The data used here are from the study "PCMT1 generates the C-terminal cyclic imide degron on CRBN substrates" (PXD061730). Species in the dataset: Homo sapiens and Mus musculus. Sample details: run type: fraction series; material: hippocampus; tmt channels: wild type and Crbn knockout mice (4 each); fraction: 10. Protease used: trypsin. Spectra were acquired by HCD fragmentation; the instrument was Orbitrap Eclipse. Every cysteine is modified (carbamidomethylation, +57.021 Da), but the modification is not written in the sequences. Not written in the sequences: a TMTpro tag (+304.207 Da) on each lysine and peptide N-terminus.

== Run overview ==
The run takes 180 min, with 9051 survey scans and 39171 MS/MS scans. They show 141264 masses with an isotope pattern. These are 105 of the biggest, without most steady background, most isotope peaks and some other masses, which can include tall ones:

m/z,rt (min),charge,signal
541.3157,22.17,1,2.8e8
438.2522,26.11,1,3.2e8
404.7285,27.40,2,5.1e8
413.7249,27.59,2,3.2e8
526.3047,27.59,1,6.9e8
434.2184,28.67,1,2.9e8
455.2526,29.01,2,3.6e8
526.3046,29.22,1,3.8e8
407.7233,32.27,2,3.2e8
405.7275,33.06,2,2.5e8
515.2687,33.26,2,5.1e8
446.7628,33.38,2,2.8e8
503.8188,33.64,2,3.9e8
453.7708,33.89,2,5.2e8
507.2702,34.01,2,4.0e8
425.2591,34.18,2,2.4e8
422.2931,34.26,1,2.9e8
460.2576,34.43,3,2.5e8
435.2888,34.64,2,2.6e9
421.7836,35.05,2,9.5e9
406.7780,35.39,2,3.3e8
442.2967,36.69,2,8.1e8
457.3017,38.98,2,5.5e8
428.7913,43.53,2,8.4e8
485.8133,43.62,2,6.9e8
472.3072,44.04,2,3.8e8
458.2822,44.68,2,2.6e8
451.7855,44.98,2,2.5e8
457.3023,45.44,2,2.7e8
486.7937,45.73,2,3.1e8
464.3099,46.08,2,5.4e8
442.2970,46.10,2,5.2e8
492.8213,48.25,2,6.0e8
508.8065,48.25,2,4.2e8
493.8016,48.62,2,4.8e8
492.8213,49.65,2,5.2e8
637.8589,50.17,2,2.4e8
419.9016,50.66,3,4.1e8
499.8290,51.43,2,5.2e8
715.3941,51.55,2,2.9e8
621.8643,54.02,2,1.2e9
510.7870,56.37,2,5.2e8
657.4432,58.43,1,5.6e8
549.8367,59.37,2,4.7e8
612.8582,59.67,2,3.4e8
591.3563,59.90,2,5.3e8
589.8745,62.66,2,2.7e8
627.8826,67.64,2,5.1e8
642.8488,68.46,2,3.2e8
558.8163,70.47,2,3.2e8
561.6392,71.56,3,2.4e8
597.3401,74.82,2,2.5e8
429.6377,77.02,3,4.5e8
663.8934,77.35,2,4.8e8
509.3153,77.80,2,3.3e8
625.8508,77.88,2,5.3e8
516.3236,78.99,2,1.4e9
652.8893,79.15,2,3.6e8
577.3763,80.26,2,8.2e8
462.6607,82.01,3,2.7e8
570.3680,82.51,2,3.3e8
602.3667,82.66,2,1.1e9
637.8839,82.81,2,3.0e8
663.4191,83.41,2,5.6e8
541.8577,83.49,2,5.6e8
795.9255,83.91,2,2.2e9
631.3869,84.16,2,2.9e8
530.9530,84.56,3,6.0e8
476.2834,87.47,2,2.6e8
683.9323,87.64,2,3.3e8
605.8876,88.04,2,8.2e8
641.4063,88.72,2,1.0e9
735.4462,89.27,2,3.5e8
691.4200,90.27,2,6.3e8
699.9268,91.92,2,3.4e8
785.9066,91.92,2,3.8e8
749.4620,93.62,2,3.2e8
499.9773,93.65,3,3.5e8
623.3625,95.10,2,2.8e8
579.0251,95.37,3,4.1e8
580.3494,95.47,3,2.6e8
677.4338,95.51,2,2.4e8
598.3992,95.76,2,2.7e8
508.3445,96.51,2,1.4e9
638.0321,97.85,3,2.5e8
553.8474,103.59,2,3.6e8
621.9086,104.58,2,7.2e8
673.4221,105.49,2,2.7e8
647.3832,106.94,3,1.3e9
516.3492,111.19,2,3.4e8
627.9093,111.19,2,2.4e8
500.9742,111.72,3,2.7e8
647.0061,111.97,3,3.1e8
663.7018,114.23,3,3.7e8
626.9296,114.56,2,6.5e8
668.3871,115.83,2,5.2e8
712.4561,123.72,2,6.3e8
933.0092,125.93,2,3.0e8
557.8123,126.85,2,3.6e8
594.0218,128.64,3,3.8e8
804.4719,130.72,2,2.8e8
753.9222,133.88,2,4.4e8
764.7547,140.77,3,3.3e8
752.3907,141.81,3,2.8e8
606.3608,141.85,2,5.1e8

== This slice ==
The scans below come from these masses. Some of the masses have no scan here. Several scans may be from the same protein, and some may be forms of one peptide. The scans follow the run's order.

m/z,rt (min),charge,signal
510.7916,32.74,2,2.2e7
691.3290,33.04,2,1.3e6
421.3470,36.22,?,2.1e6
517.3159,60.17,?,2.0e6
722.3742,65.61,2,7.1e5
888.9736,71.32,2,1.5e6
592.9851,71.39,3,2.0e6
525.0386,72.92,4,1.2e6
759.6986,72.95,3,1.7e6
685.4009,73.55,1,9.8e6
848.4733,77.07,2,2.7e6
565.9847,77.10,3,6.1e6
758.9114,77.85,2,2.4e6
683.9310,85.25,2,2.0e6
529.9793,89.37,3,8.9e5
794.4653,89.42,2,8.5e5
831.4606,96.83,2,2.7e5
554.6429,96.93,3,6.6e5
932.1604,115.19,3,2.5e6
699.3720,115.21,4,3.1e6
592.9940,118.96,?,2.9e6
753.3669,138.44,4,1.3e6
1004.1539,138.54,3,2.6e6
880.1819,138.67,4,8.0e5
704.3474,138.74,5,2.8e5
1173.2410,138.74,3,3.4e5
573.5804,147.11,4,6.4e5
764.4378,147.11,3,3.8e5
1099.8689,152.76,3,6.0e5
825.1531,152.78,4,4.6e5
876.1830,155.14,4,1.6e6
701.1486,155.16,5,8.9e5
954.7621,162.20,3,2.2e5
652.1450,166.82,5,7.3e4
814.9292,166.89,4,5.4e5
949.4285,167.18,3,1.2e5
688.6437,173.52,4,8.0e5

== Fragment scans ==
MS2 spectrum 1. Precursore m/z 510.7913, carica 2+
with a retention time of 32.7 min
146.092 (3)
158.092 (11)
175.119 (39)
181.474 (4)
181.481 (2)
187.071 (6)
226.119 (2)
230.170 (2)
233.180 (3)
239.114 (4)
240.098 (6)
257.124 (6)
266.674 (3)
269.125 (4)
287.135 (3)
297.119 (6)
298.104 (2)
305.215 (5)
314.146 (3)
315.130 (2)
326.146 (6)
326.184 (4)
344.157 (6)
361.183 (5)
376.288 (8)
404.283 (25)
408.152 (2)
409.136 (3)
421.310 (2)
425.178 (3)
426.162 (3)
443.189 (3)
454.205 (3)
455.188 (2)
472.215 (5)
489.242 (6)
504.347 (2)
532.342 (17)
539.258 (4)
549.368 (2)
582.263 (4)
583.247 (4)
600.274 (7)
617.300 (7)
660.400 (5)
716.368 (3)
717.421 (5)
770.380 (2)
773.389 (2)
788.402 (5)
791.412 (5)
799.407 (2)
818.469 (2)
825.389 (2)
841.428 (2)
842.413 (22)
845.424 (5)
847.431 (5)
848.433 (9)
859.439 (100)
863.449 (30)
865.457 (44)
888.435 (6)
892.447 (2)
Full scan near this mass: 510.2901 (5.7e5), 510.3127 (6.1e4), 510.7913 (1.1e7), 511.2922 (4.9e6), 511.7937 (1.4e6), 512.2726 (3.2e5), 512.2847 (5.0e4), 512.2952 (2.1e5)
Possible identities:
1. VAGQGER (strong)
Protein: Integrin alpha-V (ITGAV, P06756, Homo sapiens)
Ions assigned:
- 175.119: y1
- 361.183: y3
- 489.242: y4
- 617.300: y6
- 404.283: b1
- 532.342: b3
- 660.400: b4
- 717.421: b5
- 158.092: y1-NH3
- 287.135: y2-NH3
- 344.157: y3-NH3
- 472.215: y4-NH3
- 600.274: y6-NH3
- 376.288: a1
- 504.347: a3
- 257.124: internal AGQ
- 297.119: internal QGE-H2O
- 314.146: internal AGQG
- 315.130: internal QGE
- 305.215: intact tag

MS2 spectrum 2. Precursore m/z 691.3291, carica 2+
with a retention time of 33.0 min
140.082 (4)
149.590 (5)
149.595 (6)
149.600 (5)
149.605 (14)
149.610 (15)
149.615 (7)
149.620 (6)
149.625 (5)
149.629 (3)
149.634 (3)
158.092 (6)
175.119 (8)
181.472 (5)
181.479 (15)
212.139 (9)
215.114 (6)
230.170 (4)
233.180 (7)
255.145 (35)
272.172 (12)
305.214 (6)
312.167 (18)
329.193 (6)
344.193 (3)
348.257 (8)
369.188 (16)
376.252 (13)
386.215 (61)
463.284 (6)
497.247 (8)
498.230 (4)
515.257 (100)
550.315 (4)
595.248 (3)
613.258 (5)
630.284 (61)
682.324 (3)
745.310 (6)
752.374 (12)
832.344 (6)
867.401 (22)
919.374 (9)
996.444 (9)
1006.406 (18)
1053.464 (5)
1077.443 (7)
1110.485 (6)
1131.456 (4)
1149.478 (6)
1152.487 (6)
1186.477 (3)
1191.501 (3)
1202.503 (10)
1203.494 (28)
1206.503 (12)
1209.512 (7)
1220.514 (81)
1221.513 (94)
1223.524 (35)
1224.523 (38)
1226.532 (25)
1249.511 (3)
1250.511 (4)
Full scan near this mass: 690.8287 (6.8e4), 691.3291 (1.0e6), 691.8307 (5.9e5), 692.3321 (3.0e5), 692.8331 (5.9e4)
Possible identities:
1. ASSSDDEGGPR (very strong)
Protein: A-kinase anchor protein 12 (Akap12, Q9WTQ5)
Ions assigned:
- 175.119: y1
- 272.172: y2
- 329.193: y3
- 386.215: y4
- 515.257: y5
- 630.284: y6
- 745.310: y7
- 832.344: y8
- 919.374: y9
- 1006.406: y10
- 376.252: b1
- 463.284: b2
- 550.315: b3
- 752.374: b5
- 867.401: b6
- 996.444: b7
- 1053.464: b8
- 1110.485: b9
- 158.092: y1-NH3
- 255.145: y2-NH3
- 312.167: y3-NH3
- 369.188: y4-NH3
- 497.247: y5-H2O
- 498.230: y5-NH3
- 613.258: y6-NH3
- 348.257: a1
- 682.324: parent-H2O++
- 305.214: intact tag

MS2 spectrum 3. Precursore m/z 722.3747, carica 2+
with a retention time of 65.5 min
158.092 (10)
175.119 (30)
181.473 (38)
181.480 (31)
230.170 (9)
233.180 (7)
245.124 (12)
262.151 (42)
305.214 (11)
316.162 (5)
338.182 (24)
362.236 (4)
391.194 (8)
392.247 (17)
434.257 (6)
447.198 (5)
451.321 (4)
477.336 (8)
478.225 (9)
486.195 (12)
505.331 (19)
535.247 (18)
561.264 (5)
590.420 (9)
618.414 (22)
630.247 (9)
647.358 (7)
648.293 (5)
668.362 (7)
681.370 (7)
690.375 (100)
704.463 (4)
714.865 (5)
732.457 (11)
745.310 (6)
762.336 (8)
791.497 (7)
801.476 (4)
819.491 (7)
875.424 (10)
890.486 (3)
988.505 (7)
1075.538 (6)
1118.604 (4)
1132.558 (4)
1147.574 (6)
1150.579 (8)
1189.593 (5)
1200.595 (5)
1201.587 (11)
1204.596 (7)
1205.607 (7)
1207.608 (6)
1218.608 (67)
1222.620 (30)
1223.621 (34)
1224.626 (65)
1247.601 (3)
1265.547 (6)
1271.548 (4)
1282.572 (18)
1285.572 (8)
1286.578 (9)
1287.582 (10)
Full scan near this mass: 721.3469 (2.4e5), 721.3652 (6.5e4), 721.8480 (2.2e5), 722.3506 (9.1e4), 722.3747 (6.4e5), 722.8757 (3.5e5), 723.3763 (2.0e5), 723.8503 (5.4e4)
Possible identities:
1. SIINSM[Oxidation]SESR (very strong)
Protein: Intraflagellar transport protein 22 homolog (Ift22, Q9DAI2)
Ions assigned:
- 175.119: y1
- 262.151: y2
- 391.194: y3
- 478.225: y4
- 392.247: b1
- 505.331: b2
- 618.414: b3
- 732.457: b4
- 819.491: b5
- 158.092: y1-NH3
- 245.124: y2-NH3
- 561.264: y5-CH4SO
- 648.293: y6-CH4SO
- 762.336: y7-CH4SO
- 875.424: y8-CH4SO
- 988.505: y9-CH4SO
- 801.476: b5-H2O
- 1118.604: b8-CH4SO
- 477.336: a2
- 590.420: a3
- 704.463: a4
- 791.497: a5
- 690.375: parent-CH4SO++
- 305.214: intact tag

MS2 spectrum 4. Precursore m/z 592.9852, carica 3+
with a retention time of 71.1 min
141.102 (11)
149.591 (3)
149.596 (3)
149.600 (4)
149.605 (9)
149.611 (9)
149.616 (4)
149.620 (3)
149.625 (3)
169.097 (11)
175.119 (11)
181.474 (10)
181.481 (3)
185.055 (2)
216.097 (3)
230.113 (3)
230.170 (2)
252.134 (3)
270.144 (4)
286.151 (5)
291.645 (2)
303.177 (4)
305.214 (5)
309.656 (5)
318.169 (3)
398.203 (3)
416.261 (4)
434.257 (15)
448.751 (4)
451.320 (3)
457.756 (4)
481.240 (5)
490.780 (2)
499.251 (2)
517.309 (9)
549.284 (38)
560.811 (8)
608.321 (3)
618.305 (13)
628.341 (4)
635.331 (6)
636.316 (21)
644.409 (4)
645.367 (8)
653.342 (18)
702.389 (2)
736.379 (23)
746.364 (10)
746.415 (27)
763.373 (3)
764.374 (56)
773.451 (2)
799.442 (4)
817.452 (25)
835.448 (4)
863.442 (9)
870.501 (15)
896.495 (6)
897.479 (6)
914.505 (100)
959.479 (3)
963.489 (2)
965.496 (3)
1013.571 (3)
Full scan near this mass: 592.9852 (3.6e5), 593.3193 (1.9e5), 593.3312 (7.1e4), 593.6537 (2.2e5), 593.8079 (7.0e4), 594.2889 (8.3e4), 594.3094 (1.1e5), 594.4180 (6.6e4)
Possible identities:
1. EDSQVPATQTLQR (very strong)
Protein: A-kinase anchor protein 12 (Akap12, Q9WTQ5)
Ions assigned:
- 175.119: y1
- 303.177: y2
- 416.261: y3
- 517.309: y4
- 645.367: y5
- 746.415: y6
- 817.452: y7
- 914.505: y8
- 457.756: y8++
- 1013.571: y9
- 434.257: b1
- 549.284: b2
- 636.316: b3
- 764.374: b4
- 863.442: b5
- 286.151: y2-NH3
- 628.341: y5-NH3
- 799.442: y7-H2O
- 896.495: y8-H2O
- 897.479: y8-NH3
- 448.751: y8-H2O++
- 618.305: b3-H2O
- 746.364: b4-H2O
- 608.321: a3
- 736.379: a4
- 835.448: a5
- 141.102: internal PA-CO
- 169.097: internal PA
- 216.097: internal SQ
- 230.113: internal TQ
- 252.134: internal PAT-H2O
- 270.144: internal PAT
- 398.203: internal PATQ
- 499.251: internal PATQT
- 305.214: intact tag

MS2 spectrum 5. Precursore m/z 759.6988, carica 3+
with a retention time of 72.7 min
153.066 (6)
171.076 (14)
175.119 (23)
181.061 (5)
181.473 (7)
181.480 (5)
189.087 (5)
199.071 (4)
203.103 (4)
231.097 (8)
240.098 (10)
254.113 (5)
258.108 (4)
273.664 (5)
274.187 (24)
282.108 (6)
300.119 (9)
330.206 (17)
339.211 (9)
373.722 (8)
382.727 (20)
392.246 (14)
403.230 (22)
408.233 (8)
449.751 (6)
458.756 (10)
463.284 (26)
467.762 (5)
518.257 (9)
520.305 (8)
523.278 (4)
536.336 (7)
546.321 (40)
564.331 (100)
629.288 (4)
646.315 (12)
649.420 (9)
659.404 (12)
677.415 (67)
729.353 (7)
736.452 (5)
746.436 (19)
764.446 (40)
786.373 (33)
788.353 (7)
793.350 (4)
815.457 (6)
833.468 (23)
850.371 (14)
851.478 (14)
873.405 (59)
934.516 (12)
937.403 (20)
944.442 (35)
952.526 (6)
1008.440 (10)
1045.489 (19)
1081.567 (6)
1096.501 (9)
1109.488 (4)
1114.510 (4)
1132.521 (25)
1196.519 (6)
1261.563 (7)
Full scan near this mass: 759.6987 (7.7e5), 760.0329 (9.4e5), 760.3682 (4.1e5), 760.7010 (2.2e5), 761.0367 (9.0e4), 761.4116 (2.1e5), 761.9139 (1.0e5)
Possible identities:
1. SATLSSTESTASGM[Oxidation]QDEVR (very strong)
Protein: A-kinase anchor protein 12 (Akap12, Q9WTQ5)
Ions assigned:
- 175.119: y1
- 274.187: y2
- 403.230: y3
- 518.257: y4
- 646.315: y5
- 793.350: y6
- 850.371: y7
- 937.403: y8
- 1008.440: y9
- 1109.488: y10
- 1196.519: y11
- 392.246: b1
- 463.284: b2
- 564.331: b3
- 677.415: b4
- 764.446: b5
- 851.478: b6
- 952.526: b7
- 1081.567: b8
- 629.288: y5-NH3
- 729.353: y6-CH4SO
- 786.373: y7-CH4SO
- 873.405: y8-CH4SO
- 944.442: y9-CH4SO
- 1045.489: y10-CH4SO
- 1132.521: y11-CH4SO
- 1261.563: y12-CH4SO
- 546.321: b3-H2O
- 659.404: b4-H2O
- 746.436: b5-H2O
- 833.468: b6-H2O
- 934.516: b7-H2O
- 536.336: a3
- 649.420: a4
- 736.452: a5
- 171.076: internal ST-H2O
- 189.087: internal ST
- 203.103: internal TE-CO
- 231.097: internal TE

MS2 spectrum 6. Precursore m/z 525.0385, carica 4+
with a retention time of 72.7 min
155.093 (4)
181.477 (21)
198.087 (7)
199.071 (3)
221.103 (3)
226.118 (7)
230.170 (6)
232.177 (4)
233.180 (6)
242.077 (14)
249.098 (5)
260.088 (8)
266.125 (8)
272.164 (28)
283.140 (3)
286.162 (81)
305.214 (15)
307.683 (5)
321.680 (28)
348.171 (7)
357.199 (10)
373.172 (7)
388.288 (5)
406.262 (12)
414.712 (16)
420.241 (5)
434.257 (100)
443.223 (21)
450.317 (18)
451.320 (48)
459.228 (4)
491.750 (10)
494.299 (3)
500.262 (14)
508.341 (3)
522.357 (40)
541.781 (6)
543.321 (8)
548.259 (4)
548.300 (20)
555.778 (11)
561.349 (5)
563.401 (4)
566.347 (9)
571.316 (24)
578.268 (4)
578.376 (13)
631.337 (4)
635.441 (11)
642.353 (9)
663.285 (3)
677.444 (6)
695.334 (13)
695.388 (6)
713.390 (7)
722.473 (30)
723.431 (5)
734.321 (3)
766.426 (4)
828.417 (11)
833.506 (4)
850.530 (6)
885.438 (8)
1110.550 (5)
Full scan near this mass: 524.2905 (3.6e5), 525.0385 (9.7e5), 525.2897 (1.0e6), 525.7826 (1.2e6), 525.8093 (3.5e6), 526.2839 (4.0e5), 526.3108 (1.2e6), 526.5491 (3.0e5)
Possible identities:
1. EHAADGPQHQSLAK (very strong)
Protein: A-kinase anchor protein 12 (Akap12, Q9WTQ5)
Ions assigned:
- 451.320: y1
- 522.357: y2
- 635.441: y3
- 722.473: y4
- 850.530: y5
- 494.299: y6++
- 434.257: b1
- 571.316: b2
- 286.162: b2++
- 642.353: b3
- 321.680: b3++
- 713.390: b4
- 357.199: b4++
- 828.417: b5
- 414.712: b5++
- 885.438: b6
- 443.223: b6++
- 491.750: b7++
- 1110.550: b8
- 555.778: b8++
- 459.228: b10+++
- 833.506: y5-NH3
- 406.262: a1
- 543.321: a2
- 226.118: internal PQ
- 266.125: internal QH
- 283.140: internal GPQ
- 578.268: internal PQHQS
- 305.214: intact tag

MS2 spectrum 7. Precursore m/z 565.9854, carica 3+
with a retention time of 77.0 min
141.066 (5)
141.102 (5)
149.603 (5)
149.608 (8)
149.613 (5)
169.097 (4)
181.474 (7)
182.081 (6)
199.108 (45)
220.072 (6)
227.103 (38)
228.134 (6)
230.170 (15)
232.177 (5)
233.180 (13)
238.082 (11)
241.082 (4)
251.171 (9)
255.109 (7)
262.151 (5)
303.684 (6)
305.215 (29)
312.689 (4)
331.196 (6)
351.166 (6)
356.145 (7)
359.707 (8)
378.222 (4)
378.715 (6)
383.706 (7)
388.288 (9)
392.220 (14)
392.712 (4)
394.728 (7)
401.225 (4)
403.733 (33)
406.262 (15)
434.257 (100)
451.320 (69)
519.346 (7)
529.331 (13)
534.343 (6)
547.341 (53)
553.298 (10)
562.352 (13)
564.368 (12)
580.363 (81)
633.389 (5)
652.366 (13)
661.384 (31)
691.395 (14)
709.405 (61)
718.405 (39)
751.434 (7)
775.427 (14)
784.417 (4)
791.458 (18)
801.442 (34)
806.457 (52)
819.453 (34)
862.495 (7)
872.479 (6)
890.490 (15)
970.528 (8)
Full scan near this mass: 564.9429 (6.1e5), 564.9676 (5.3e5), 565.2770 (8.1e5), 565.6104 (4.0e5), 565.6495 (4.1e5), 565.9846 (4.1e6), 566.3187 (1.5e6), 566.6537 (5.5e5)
Possible identities:
1. ELNGTAPEEK (very strong)
Protein: Phospholipase A-2-activating protein (Plaa, P27612)
Ions assigned:
- 451.320: y1
- 580.363: y2
- 709.405: y3
- 806.457: y4
- 403.733: y4++
- 434.257: b1
- 547.341: b2
- 661.384: b3
- 718.405: b4
- 819.453: b5
- 890.490: b6
- 562.352: y2-H2O
- 691.395: y3-H2O
- 394.728: y4-H2O++
- 529.331: b2-H2O
- 801.442: b5-H2O
- 872.479: b6-H2O
- 406.262: a1
- 519.346: a2
- 633.389: a3
- 791.458: a5
- 862.495: a6
- 141.102: internal AP-CO
- 169.097: internal AP
- 199.108: internal PE-CO
- 227.103: internal PE
- 228.134: internal LN
- 356.145: internal PEE
- 305.215: intact tag

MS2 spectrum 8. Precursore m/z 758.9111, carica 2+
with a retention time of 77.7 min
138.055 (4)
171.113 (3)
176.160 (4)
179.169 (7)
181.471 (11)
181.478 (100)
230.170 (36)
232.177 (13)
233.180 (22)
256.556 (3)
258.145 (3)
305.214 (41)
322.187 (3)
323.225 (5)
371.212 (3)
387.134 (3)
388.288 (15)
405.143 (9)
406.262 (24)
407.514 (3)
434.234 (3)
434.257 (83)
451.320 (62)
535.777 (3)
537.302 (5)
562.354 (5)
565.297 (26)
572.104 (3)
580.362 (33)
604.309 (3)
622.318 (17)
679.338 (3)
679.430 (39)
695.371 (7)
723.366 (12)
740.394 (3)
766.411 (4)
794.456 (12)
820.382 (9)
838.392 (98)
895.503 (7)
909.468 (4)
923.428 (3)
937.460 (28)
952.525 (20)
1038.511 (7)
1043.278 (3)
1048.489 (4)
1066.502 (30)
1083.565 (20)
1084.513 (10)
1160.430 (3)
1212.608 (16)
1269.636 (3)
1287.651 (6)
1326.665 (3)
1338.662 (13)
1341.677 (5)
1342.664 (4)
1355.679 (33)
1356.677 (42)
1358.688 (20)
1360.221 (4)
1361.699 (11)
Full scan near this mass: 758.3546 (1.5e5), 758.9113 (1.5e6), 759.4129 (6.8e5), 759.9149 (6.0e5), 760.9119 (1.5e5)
Possible identities:
1. EMGTDVEK (very strong)
Protein: A-kinase anchor protein 12 (Akap12, Q9WTQ5)
Ions assigned:
- 451.320: y1
- 580.362: y2
- 679.430: y3
- 794.456: y4
- 895.503: y5
- 952.525: y6
- 1083.565: y7
- 434.257: b1
- 565.297: b2
- 622.318: b3
- 723.366: b4
- 838.392: b5
- 937.460: b6
- 1066.502: b7
- 562.354: y2-H2O
- 604.309: b3-H2O
- 820.382: b5-H2O
- 1048.489: b7-H2O
- 406.262: a1
- 537.302: a2
- 695.371: a4
- 909.468: a6
- 1038.511: a7
- 405.143: internal MGTD
- 305.214: intact tag

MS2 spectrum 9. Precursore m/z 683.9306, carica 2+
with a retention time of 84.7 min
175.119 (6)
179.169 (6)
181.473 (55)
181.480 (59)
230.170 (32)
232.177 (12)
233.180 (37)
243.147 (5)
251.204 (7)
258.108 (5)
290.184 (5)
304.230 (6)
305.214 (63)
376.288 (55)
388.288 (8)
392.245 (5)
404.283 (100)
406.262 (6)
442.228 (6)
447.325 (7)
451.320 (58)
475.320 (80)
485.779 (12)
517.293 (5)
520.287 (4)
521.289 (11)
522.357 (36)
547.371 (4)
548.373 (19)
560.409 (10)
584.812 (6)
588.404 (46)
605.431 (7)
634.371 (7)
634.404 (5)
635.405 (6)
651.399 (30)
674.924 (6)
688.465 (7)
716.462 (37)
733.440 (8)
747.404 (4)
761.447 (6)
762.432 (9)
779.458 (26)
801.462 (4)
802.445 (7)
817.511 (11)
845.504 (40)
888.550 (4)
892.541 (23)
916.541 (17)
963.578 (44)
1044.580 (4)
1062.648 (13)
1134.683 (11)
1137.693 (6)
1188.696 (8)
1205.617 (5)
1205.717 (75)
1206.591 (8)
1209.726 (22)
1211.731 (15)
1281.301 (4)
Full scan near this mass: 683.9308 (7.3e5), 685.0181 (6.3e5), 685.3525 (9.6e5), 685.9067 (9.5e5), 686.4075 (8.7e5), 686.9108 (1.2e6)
Possible identities:
1. VALQEAK (very strong)
Protein: Cyclin-L1 (Ccnl1, Q52KE7)
Ions assigned:
- 451.320: y1
- 522.357: y2
- 651.399: y3
- 779.458: y4
- 892.541: y5
- 963.578: y6
- 404.283: b1
- 475.320: b2
- 588.404: b3
- 716.462: b4
- 845.504: b5
- 916.541: b6
- 634.371: y3-NH3
- 761.447: y4-H2O
- 762.432: y4-NH3
- 376.288: a1
- 447.325: a2
- 560.409: a3
- 688.465: a4
- 817.511: a5
- 888.550: a6
- 674.924: parent-H2O++
- 258.108: internal QE
- 442.228: internal ALQE
- 305.214: intact tag

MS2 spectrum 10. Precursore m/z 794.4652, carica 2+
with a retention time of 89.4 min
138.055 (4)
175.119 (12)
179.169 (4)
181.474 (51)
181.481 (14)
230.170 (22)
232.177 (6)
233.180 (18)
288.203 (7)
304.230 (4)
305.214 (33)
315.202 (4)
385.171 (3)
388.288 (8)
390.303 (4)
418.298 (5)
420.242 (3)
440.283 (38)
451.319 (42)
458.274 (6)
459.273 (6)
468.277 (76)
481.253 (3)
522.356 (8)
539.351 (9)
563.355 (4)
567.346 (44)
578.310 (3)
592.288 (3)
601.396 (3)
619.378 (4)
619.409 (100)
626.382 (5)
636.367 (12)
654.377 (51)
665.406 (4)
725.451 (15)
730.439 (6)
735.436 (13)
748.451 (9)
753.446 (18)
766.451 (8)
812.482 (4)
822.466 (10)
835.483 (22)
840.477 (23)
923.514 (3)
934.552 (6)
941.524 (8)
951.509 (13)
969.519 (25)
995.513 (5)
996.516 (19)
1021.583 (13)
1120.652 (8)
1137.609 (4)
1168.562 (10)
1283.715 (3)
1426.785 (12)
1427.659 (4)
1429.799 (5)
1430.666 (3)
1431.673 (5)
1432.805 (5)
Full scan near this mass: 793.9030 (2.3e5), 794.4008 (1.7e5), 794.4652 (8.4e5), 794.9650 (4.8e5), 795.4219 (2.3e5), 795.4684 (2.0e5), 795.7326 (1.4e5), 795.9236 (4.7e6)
Possible identities:
1. YVSVSEPAK (very strong)
Protein: Phospholipase A-2-activating protein (Plaa, P27612)
Ions assigned:
- 451.319: y1
- 522.356: y2
- 619.409: y3
- 748.451: y4
- 835.483: y5
- 934.552: y6
- 1021.583: y7
- 1120.652: y8
- 468.277: b1
- 567.346: b2
- 654.377: b3
- 753.446: b4
- 840.477: b5
- 969.519: b6
- 1137.609: b8
- 601.396: y3-H2O
- 730.439: y4-H2O
- 636.367: b3-H2O
- 735.436: b4-H2O
- 822.466: b5-H2O
- 951.509: b6-H2O
- 440.283: a1
- 539.351: a2
- 626.382: a3
- 725.451: a4
- 812.482: a5
- 941.524: a6
- 385.171: internal SEPA
- 305.214: intact tag

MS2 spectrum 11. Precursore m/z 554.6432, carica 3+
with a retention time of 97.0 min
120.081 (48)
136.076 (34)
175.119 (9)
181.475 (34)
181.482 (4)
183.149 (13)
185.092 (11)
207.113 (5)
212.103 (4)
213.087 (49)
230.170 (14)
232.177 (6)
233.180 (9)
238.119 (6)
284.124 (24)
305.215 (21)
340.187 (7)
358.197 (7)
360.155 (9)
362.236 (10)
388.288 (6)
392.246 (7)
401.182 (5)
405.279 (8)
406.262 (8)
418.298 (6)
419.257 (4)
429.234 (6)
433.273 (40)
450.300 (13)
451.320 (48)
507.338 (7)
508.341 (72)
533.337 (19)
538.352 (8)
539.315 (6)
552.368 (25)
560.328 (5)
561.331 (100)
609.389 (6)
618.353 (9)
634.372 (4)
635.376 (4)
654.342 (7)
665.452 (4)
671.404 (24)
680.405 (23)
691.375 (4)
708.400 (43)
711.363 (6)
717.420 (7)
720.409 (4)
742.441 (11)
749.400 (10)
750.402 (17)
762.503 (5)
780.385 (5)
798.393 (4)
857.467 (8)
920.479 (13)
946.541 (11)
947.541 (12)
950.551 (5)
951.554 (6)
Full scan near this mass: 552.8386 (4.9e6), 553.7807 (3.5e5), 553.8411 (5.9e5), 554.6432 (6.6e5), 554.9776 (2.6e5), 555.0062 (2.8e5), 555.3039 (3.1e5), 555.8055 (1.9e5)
Possible identities:
1. GAQFPDAYGK (very strong)
Protein: Transmembrane protein 256 (Tmem256, Q5F285)
Ions assigned:
- 451.320: y1
- 508.341: y2
- 671.404: y3
- 742.441: y4
- 857.467: y5
- 429.234: y5++
- 362.236: b1
- 433.273: b2
- 561.331: b3
- 708.400: b4
- 920.479: b6
- 691.375: b4-NH3
- 405.279: a2
- 533.337: a3
- 680.405: a4
- 185.092: internal PD-CO
- 213.087: internal PD
- 284.124: internal PDA
- 360.155: internal FPD
- 120.081: immonium F
- 136.076: immonium Y
- 305.215: intact tag

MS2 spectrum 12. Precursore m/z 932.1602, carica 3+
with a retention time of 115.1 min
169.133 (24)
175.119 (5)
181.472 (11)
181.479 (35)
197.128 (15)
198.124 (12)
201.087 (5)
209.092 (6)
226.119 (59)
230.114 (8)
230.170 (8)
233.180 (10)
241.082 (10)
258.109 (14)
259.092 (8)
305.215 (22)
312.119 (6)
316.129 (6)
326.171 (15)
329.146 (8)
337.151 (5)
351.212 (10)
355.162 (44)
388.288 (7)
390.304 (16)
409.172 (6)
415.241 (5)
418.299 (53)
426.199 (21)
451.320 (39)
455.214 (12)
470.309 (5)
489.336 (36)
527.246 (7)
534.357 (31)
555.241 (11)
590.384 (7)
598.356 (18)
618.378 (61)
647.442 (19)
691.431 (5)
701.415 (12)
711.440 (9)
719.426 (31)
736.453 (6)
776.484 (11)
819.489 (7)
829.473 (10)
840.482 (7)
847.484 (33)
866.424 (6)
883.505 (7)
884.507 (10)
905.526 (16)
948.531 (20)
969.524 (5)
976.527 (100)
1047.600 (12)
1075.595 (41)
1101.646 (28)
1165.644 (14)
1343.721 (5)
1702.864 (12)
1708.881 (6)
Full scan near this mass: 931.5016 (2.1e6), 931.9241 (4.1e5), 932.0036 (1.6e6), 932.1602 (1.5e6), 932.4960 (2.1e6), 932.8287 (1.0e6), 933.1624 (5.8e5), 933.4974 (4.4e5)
Possible identities:
1. LAETQEVPQEAEPVEELM[Oxidation]K (very strong)
Protein: A-kinase anchor protein 12 (Akap12, Q9WTQ5)
Ions assigned:
- 451.320: y1
- 598.356: y2
- 711.440: y3
- 840.482: y4
- 969.524: y5
- 1165.644: y7
- 418.299: b1
- 489.336: b2
- 618.378: b3
- 719.426: b4
- 847.484: b5
- 976.527: b6
- 1075.595: b7
- 534.357: y2-CH4SO
- 647.442: y3-CH4SO
- 776.484: y4-CH4SO
- 905.526: y5-CH4SO
- 1101.646: y7-CH4SO
- 1702.864: y12-NH3
- 701.415: b4-H2O
- 829.473: b5-H2O
- 1708.881: b13-H2O
- 390.304: a1
- 590.384: a3
- 691.431: a4
- 819.489: a5
- 948.531: a6
- 1047.600: a7
- 169.133: internal VP-CO
- 197.128: internal VP
- 198.124: internal PQ-CO
- 201.087: internal AE
- 226.119: internal PQ
- 230.114: internal TQ
- 241.082: internal EE-H2O
- 258.109: internal QE
- 259.092: internal EE
- 326.171: internal EVP
- 329.146: internal QEA
- 337.151: internal PQE-H2O
- 355.162: internal PQE
- 426.199: internal PQEA
- 455.214: internal EPVE
- 555.241: internal PQEAE
- 305.215: intact tag

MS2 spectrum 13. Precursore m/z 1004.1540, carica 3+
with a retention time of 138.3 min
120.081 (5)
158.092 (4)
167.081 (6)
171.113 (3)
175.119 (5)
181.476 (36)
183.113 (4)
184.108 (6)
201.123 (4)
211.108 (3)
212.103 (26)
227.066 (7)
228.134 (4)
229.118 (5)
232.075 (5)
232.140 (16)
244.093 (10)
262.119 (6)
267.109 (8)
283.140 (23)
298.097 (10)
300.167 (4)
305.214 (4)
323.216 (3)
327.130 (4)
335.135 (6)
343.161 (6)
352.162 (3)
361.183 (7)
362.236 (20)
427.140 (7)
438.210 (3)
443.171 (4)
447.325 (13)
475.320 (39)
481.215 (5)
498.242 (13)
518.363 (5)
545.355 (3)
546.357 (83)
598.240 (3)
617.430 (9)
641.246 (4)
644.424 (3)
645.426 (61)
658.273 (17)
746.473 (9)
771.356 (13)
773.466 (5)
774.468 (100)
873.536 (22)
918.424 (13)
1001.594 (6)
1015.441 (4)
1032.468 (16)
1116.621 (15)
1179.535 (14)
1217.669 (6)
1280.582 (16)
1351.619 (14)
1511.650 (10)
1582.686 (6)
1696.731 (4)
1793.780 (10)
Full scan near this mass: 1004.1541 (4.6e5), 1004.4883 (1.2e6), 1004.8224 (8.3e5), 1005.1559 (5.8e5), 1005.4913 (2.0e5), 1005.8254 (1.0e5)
Possible identities:
1. GIAVEVQDTPNACATFNFLCHEGR (very strong)
Protein: NADH dehydrogenase [ubiquinone] 1 alpha subcomplex assembly factor 3 (Ndufaf3, Q9JKL4)
Ions assigned:
- 175.119: y1
- 232.140: y2
- 361.183: y3
- 498.242: y4
- 658.273: y5
- 771.356: y6
- 918.424: y7
- 1032.468: y8
- 1179.535: y9
- 1280.582: y10
- 1351.619: y11
- 1511.650: y12
- 1582.686: y13
- 1696.731: y14
- 1793.780: y15
- 362.236: b1
- 475.320: b2
- 546.357: b3
- 645.426: b4
- 774.468: b5
- 873.536: b6
- 1001.594: b7
- 1116.621: b8
- 1217.669: b9
- 158.092: y1-NH3
- 481.215: y4-NH3
- 641.246: y5-NH3
- 1015.441: y8-NH3
- 447.325: a2
- 518.363: a3
- 617.430: a4
- 746.473: a5
- 171.113: internal AV
- 184.108: internal PN-CO
- 201.123: internal VE-CO
- 211.108: internal VE-H2O
- 212.103: internal PN
- 228.134: internal VQ
- 229.118: internal VE
- 232.075: internal AC
- 244.093: internal QD
- 262.119: internal FN
- 267.109: internal HE
- 283.140: internal PNA
- 298.097: internal CH
- 343.161: internal VQD
- 427.140: internal CHE
- 443.171: internal PNAC
- 120.081: immonium F
- 305.214: intact tag

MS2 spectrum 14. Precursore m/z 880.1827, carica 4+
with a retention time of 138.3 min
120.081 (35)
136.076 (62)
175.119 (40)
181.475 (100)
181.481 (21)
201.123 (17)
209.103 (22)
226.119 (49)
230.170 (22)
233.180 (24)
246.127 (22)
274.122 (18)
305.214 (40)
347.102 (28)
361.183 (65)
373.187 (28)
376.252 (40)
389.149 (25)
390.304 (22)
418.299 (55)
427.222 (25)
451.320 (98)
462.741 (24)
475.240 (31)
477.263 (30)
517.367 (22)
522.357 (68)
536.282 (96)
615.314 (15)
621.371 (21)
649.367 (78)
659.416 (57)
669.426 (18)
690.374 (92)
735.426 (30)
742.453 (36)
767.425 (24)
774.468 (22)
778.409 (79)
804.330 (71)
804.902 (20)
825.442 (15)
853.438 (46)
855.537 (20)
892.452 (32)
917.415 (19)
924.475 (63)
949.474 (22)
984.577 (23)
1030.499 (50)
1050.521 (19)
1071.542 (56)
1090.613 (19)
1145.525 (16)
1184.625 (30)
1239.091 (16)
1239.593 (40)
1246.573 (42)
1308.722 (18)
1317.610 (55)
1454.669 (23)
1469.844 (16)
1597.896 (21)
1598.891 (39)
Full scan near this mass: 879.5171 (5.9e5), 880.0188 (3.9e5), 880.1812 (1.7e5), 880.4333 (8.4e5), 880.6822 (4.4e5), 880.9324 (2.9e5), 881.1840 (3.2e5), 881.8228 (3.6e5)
Possible identities:
1. ACIENGTSCIDICGEPQFLELM[Oxidation]HAK (very strong)
Protein: Saccharopine dehydrogenase-like oxidoreductase (Sccpdh, Q8R127)
Ions assigned:
- 451.320: y1
- 522.357: y2
- 659.416: y3
- 1308.722: y8
- 767.425: y10++
- 376.252: b1
- 536.282: b2
- 649.367: b3
- 778.409: b4
- 892.452: b5
- 949.474: b6
- 1050.521: b7
- 742.453: y4-CH4SO
- 855.537: y5-CH4SO
- 984.577: y6-CH4SO
- 1469.844: y10-CH4SO
- 735.426: y10-CH4SO++
- 1598.891: y11-CH4SO
- 621.371: a3
- 347.102: internal CGE
- 373.187: internal PQF
- 389.149: internal CID
- 615.314: internal PQFLE
- 120.081: immonium F
- 305.214: intact tag

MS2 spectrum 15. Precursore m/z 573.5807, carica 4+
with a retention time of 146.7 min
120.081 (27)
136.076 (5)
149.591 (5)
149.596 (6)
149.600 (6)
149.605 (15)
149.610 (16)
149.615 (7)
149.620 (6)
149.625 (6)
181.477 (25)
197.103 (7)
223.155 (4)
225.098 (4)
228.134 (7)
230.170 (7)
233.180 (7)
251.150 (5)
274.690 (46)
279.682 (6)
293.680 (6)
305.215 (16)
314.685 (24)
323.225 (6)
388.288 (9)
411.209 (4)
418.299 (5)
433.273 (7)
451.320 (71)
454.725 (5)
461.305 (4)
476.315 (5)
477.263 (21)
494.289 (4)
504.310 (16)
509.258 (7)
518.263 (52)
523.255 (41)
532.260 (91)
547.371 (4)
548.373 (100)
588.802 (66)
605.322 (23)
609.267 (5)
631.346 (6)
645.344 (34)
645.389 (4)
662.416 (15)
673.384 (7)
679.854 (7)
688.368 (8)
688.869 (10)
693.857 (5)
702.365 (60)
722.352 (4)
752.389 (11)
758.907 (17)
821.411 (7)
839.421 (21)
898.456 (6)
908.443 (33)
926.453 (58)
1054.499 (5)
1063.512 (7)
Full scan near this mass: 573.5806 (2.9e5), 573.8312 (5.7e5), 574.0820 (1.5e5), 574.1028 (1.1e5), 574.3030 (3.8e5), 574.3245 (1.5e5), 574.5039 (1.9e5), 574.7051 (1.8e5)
Possible identities:
1. GDQFSSHLINLLNPK (very strong)
Protein: Phospholipase A-2-activating protein (Plaa, P27612)
Ions assigned:
- 451.320: y1
- 548.373: y2
- 274.690: y2++
- 662.416: y3
- 477.263: b2
- 605.322: b3
- 752.389: b4
- 839.421: b5
- 926.453: b6
- 1063.512: b7
- 532.260: b7++
- 588.802: b8++
- 645.344: b9++
- 702.365: b10++
- 758.907: b11++
- 645.389: y3-NH3
- 821.411: b5-H2O
- 908.443: b6-H2O
- 523.255: b7-H2O++
- 693.857: b10-NH3++
- 898.456: a6
- 197.103: internal SH-CO
- 223.155: internal HL-CO
- 225.098: internal SH
- 228.134: internal IN
- 251.150: internal HL
- 120.081: immonium F
- 305.215: intact tag

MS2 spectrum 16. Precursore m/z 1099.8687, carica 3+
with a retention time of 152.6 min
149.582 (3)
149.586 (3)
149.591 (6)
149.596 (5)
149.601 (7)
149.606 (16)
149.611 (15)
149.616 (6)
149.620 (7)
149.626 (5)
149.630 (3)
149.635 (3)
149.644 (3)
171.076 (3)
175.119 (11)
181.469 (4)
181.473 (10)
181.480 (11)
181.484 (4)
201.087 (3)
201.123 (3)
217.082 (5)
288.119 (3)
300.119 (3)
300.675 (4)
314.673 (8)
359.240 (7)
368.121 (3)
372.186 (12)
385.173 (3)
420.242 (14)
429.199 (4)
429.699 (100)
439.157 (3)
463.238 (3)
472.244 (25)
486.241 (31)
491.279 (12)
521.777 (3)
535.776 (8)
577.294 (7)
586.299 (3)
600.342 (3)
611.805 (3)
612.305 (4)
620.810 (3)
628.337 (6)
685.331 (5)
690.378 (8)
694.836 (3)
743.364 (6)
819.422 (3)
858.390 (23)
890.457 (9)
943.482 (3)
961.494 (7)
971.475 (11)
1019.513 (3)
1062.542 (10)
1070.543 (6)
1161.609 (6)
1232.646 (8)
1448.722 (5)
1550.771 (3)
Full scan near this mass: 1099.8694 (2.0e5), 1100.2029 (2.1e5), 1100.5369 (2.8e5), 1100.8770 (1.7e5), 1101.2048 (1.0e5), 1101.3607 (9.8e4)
Possible identities:
1. DAHDDIVTSEVDFTSEAVTAAETTEALR (very strong)
Protein: A-kinase anchor protein 12 (Akap12, Q9WTQ5)
Ions assigned:
- 175.119: y1
- 359.240: y3
- 690.378: y6
- 819.422: y7
- 890.457: y8
- 961.494: y9
- 1062.542: y10
- 1161.609: y11
- 1232.646: y12
- 1448.722: y14
- 420.242: b1
- 491.279: b2
- 628.337: b3
- 314.673: b3++
- 743.364: b4
- 372.186: b4++
- 858.390: b5
- 429.699: b5++
- 971.475: b6
- 486.241: b6++
- 1070.543: b7
- 535.776: b7++
- 586.299: b8++
- 943.482: y9-H2O
- 472.244: y9-H2O++
- 577.294: b8-H2O++
- 620.810: b9-H2O++
- 685.331: b10-H2O++
- 600.342: a3
- 201.087: internal EA
- 201.123: internal VT
- 217.082: internal SE
- 288.119: internal SEA
- 368.121: internal HDD
- 439.157: internal AHDD

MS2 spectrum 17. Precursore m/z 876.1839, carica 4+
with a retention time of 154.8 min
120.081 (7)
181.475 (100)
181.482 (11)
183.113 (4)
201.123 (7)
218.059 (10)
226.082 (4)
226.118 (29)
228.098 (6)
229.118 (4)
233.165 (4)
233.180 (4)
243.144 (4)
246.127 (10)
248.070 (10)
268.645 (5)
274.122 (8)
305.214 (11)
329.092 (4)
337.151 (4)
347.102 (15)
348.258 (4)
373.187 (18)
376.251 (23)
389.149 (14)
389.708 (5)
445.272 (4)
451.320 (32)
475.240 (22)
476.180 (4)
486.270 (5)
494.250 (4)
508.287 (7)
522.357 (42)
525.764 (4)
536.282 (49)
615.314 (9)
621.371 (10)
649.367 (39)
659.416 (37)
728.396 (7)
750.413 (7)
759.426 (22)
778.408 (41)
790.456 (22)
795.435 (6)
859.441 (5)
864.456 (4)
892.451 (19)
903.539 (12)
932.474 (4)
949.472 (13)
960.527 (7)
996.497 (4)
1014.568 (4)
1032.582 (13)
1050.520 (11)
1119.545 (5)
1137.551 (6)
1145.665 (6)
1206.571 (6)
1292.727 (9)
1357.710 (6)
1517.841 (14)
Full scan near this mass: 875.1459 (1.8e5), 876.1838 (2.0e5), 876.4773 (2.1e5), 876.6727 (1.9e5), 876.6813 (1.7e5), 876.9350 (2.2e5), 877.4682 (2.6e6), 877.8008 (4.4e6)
Relative to scan 14, the neutral mass is about 16.00 Da lighter. The peaks in common include that scan's b3, b4, b5, b6, b7, y1, y2 and y3. Shifted by that mass, divided by the ion's charge: scan 14's y8 to 1292.727, y10++ to 759.426.
Possible identities:
1. ACIENGTSCIDICGEPQFLELMHAK (very strong)
Protein: Saccharopine dehydrogenase-like oxidoreductase (Sccpdh, Q8R127)
Ions assigned:
- 451.320: y1
- 522.357: y2
- 659.416: y3
- 790.456: y4
- 903.539: y5
- 1032.582: y6
- 1145.665: y7
- 1292.727: y8
- 1517.841: y10
- 759.426: y10++
- 932.474: y13++
- 376.251: b1
- 536.282: b2
- 649.367: b3
- 778.408: b4
- 892.451: b5
- 949.472: b6
- 1050.520: b7
- 1137.551: b8
- 1014.568: y6-H2O
- 1119.545: b8-H2O
- 348.258: a1
- 508.287: a2
- 621.371: a3
- 750.413: a4
- 864.456: a5
- 201.123: internal ID-CO
- 218.059: internal CG
- 226.118: internal PQ
- 229.118: internal ID
- 246.127: internal CI-CO
- 248.070: internal SC
- 274.122: internal CI
- 329.092: internal CGE-H2O
- 347.102: internal CGE
- 373.187: internal PQF
- 389.149: internal CID
- 476.180: internal SCID
- 486.270: internal PQFL
- 615.314: internal PQFLE
- 728.396: internal PQFLEL
- 120.081: immonium F
- 305.214: intact tag

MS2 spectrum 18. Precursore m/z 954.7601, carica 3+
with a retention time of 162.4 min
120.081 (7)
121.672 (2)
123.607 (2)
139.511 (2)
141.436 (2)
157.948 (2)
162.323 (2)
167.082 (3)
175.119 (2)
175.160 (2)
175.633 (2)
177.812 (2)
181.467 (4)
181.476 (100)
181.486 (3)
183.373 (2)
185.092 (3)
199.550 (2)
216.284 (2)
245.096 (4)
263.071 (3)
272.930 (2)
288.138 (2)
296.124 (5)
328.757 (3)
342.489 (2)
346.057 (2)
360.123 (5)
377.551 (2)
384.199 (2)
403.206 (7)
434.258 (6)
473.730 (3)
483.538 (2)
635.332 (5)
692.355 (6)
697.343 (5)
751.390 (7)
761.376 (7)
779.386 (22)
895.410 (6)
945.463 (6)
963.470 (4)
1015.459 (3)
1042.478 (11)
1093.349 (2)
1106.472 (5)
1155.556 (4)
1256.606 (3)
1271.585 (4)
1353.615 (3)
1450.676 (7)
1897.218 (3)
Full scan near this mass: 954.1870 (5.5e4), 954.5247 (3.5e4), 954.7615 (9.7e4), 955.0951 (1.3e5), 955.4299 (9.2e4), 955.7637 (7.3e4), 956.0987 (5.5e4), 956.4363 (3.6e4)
Possible identities:
1. EGGSGSPSFSSPM[Oxidation]DIFDM[Oxidation]FFGGGGR (strong)
Protein: DnaJ homolog subfamily A member 4 (Dnaja4, Q9JMC3)
Ions assigned:
- 175.119: y1
- 403.206: y5
- 697.343: y7
- 1106.472: y10
- 434.258: b1
- 635.332: b4
- 692.355: b5
- 779.386: b6
- 963.470: b8
- 895.410: y9-CH4SO
- 1042.478: y10-CH4SO
- 1155.556: y11-CH4SO
- 761.376: b6-H2O
- 945.463: b8-H2O
- 751.390: a6
- 360.123: internal PM[Oxidation]D
- 120.081: immonium F

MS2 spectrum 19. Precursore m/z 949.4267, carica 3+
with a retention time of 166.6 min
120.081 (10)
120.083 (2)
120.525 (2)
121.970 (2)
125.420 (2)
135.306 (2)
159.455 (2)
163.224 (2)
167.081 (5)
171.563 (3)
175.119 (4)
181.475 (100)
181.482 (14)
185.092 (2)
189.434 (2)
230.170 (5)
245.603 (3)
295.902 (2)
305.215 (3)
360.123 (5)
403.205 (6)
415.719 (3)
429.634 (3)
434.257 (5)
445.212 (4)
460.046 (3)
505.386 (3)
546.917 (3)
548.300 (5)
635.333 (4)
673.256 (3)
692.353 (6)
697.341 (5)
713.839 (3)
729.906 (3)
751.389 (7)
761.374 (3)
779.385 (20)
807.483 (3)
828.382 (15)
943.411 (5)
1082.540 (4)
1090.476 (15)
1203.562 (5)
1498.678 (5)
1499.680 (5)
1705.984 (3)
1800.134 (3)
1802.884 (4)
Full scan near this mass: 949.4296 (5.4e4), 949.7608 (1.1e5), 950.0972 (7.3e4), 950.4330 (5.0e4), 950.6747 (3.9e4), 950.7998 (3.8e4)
Relative to scan 18, this peptide measures about 16.00 Da lighter. Recurring here: that scan's b1, b4, b5, b6, y1, y5 and y7. Moved by the same mass: that scan's y10 to 1090.476.
Possible identities:
1. EGGSGSPSFSSPM[Oxidation]DIFDMFFGGGGR (very strong)
Protein: DnaJ homolog subfamily A member 4 (Dnaja4, Q9JMC3)
Ions assigned:
- 175.119: y1
- 403.205: y5
- 697.341: y7
- 828.382: y8
- 943.411: y9
- 1090.476: y10
- 1203.562: y11
- 434.257: b1
- 548.300: b3
- 635.333: b4
- 692.353: b5
- 779.385: b6
- 1498.678: y14-CH4SO
- 761.374: b6-H2O
- 751.389: a6
- 360.123: internal PM[Oxidation]D
- 120.081: immonium F
- 305.215: intact tag
- 1499.680: y14-CH4SO M+1

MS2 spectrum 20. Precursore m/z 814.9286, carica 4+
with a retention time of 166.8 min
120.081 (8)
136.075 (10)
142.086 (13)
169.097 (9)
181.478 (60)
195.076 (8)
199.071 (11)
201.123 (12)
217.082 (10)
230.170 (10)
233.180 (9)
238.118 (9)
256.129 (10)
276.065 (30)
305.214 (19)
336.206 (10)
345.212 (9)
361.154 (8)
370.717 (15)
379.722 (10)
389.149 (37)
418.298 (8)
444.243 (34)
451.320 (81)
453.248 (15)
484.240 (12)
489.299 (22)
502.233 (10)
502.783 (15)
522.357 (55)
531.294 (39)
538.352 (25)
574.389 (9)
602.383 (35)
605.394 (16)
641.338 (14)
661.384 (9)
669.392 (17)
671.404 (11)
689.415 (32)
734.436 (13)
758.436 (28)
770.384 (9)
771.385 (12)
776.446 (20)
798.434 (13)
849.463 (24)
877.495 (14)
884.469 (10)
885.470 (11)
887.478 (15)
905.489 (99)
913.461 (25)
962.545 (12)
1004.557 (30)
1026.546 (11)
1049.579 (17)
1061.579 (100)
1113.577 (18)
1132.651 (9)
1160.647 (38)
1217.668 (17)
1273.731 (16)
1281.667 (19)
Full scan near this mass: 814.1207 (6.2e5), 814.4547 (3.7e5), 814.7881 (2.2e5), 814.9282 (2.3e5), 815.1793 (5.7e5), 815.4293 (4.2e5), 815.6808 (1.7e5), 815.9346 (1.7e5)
Possible identities:
1. PSLSSEVGVIICDISNPASLDEM[Oxidation]AK (very strong)
Protein: Saccharopine dehydrogenase-like oxidoreductase (Sccpdh, Q8R127)
Ions assigned:
- 451.320: y1
- 522.357: y2
- 669.392: y3
- 798.434: y4
- 913.461: y5
- 1026.546: y6
- 1113.577: y7
- 1281.667: y9
- 641.338: y9++
- 489.299: b2
- 602.383: b3
- 689.415: b4
- 776.446: b5
- 905.489: b6
- 1004.557: b7
- 1061.579: b8
- 1160.647: b9
- 1273.731: b10
- 605.394: y3-CH4SO
- 734.436: y4-CH4SO
- 849.463: y5-CH4SO
- 962.545: y6-CH4SO
- 1049.579: y7-CH4SO
- 1217.668: y9-CH4SO
- 671.404: b4-H2O
- 758.436: b5-H2O
- 887.478: b6-H2O
- 574.389: a3
- 877.495: a6
- 1132.651: a9
- 169.097: internal PA
- 199.071: internal SE-H2O
- 201.123: internal SL
- 217.082: internal SE
- 238.118: internal PAS-H2O
- 256.129: internal PAS
- 276.065: internal CD
- 389.149: internal ICD
- 484.240: internal PASLD
- 502.233: internal IICD
- 305.214: intact tag

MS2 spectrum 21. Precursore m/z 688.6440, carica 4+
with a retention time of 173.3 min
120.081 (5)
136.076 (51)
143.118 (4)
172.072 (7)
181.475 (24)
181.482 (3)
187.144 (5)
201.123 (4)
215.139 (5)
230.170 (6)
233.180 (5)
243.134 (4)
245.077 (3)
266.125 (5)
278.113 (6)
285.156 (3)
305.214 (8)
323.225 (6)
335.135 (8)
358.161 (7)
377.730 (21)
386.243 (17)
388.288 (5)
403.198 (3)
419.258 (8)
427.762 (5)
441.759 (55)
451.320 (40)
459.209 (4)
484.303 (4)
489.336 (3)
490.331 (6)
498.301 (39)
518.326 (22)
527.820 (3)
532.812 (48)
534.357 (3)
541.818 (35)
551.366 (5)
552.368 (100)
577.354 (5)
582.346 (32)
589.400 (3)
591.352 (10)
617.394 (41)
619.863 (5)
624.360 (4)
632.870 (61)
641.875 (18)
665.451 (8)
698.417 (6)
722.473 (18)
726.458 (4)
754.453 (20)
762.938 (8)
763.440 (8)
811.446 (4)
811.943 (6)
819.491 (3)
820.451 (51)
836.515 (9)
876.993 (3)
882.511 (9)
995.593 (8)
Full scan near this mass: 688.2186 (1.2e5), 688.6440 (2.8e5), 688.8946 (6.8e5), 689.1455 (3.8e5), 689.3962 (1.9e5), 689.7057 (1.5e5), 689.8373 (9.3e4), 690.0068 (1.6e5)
Possible identities:
1. NVVHQLSVTLEDLYNGITK (very strong)
Protein: DnaJ homolog subfamily A member 4 (Dnaja4, Q9JMC3)
Ions assigned:
- 451.320: y1
- 552.368: y2
- 665.451: y3
- 722.473: y4
- 836.515: y5
- 419.258: b1
- 518.326: b2
- 617.394: b3
- 754.453: b4
- 377.730: b4++
- 882.511: b5
- 441.759: b5++
- 995.593: b6
- 498.301: b6++
- 541.818: b7++
- 591.352: b8++
- 641.875: b9++
- 698.417: b10++
- 762.938: b11++
- 820.451: b12++
- 876.993: b13++
- 534.357: y2-H2O
- 819.491: y5-NH3
- 532.812: b7-H2O++
- 582.346: b8-H2O++
- 632.870: b9-H2O++
- 811.446: b12-H2O++
- 811.943: b12-NH3++
- 490.331: a2
- 589.400: a3
- 726.458: a4
- 172.072: internal NG
- 187.144: internal TL-CO
- 201.123: internal LS
- 215.139: internal TL
- 243.134: internal LE
- 245.077: internal ED
- 266.125: internal HQ
- 278.113: internal YN
- 285.156: internal NGI
- 335.135: internal YNG
- 358.161: internal LED
- 459.209: internal TLED
- 136.076: immonium Y
- 305.214: intact tag
- 763.440: b11++ M+1

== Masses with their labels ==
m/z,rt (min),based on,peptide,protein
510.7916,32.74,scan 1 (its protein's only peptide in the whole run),VAGQGER,ITGAV (rests on one peptide)
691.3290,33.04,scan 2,ASSSDDEGGPR,Akap12
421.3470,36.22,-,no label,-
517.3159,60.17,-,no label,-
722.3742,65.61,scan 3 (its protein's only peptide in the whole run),SIINSM[Oxidation]SESR,Ift22 (rests on one peptide)
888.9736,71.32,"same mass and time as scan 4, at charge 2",EDSQVPATQTLQR,Akap12
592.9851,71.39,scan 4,EDSQVPATQTLQR,Akap12
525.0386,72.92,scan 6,EHAADGPQHQSLAK,Akap12
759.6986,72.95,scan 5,SATLSSTESTASGM[Oxidation]QDEVR,Akap12
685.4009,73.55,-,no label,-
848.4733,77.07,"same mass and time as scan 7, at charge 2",ELNGTAPEEK,Plaa
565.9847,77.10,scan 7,ELNGTAPEEK,Plaa
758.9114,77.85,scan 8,EMGTDVEK,Akap12
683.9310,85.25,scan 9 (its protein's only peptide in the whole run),VALQEAK,Ccnl1 (rests on one peptide)
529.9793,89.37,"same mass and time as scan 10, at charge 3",YVSVSEPAK,Plaa
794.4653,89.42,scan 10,YVSVSEPAK,Plaa
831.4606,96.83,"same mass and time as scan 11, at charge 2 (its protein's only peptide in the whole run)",GAQFPDAYGK,Tmem256 (rests on one peptide)
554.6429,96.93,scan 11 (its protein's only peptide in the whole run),GAQFPDAYGK,Tmem256 (rests on one peptide)
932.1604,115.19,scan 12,LAETQEVPQEAEPVEELM[Oxidation]K,Akap12
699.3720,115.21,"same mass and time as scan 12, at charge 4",LAETQEVPQEAEPVEELM[Oxidation]K,Akap12
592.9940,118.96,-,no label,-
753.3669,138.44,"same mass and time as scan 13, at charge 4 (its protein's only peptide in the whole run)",GIAVEVQDTPNACATFNFLCHEGR,Ndufaf3 (rests on one peptide)
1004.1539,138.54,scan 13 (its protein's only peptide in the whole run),GIAVEVQDTPNACATFNFLCHEGR,Ndufaf3 (rests on one peptide)
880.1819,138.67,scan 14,ACIENGTSCIDICGEPQFLELM[Oxidation]HAK,Sccpdh
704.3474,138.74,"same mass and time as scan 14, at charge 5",ACIENGTSCIDICGEPQFLELM[Oxidation]HAK,Sccpdh
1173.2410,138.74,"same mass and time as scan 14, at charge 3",ACIENGTSCIDICGEPQFLELM[Oxidation]HAK,Sccpdh
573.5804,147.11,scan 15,GDQFSSHLINLLNPK,Plaa
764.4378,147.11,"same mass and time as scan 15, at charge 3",GDQFSSHLINLLNPK,Plaa
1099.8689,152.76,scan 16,DAHDDIVTSEVDFTSEAVTAAETTEALR,Akap12
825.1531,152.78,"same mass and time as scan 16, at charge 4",DAHDDIVTSEVDFTSEAVTAAETTEALR,Akap12
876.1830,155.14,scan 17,ACIENGTSCIDICGEPQFLELMHAK,Sccpdh
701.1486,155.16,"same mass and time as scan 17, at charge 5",ACIENGTSCIDICGEPQFLELMHAK,Sccpdh
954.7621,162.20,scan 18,EGGSGSPSFSSPM[Oxidation]DIFDM[Oxidation]FFGGGGR,Dnaja4
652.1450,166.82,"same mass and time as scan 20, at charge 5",PSLSSEVGVIICDISNPASLDEM[Oxidation]AK,Sccpdh
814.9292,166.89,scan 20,PSLSSEVGVIICDISNPASLDEM[Oxidation]AK,Sccpdh
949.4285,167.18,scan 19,EGGSGSPSFSSPM[Oxidation]DIFDMFFGGGGR,Dnaja4
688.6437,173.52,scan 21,NVVHQLSVTLEDLYNGITK,Dnaja4

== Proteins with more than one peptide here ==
- Scans 2, 4, 5, 6, 8, 12 and 16: 7 peptides of A-kinase anchor protein 12 (Akap12, Q9WTQ5). These scans cover residues 431-449, 626-644, 681-691, 938-965, 1031-1043, 1297-1304 and 1619-1632 of its 1684 residues.
- Scans 7, 10 and 15: 3 peptides of Phospholipase A-2-activating protein (Plaa, P27612). These scans cover residues 557-566, 635-649 and 774-782 of its 794 residues.
- Scans 14, 17 and 20: 2 peptides of Saccharopine dehydrogenase-like oxidoreductase (Sccpdh, Q8R127). These scans cover residues 66-90 and 112-136 of its 429 residues.
- Scans 18, 19 and 21: 2 peptides of DnaJ homolog subfamily A member 4 (Dnaja4, Q9JMC3). These scans cover residues 74-98 and 107-125 of its 397 residues.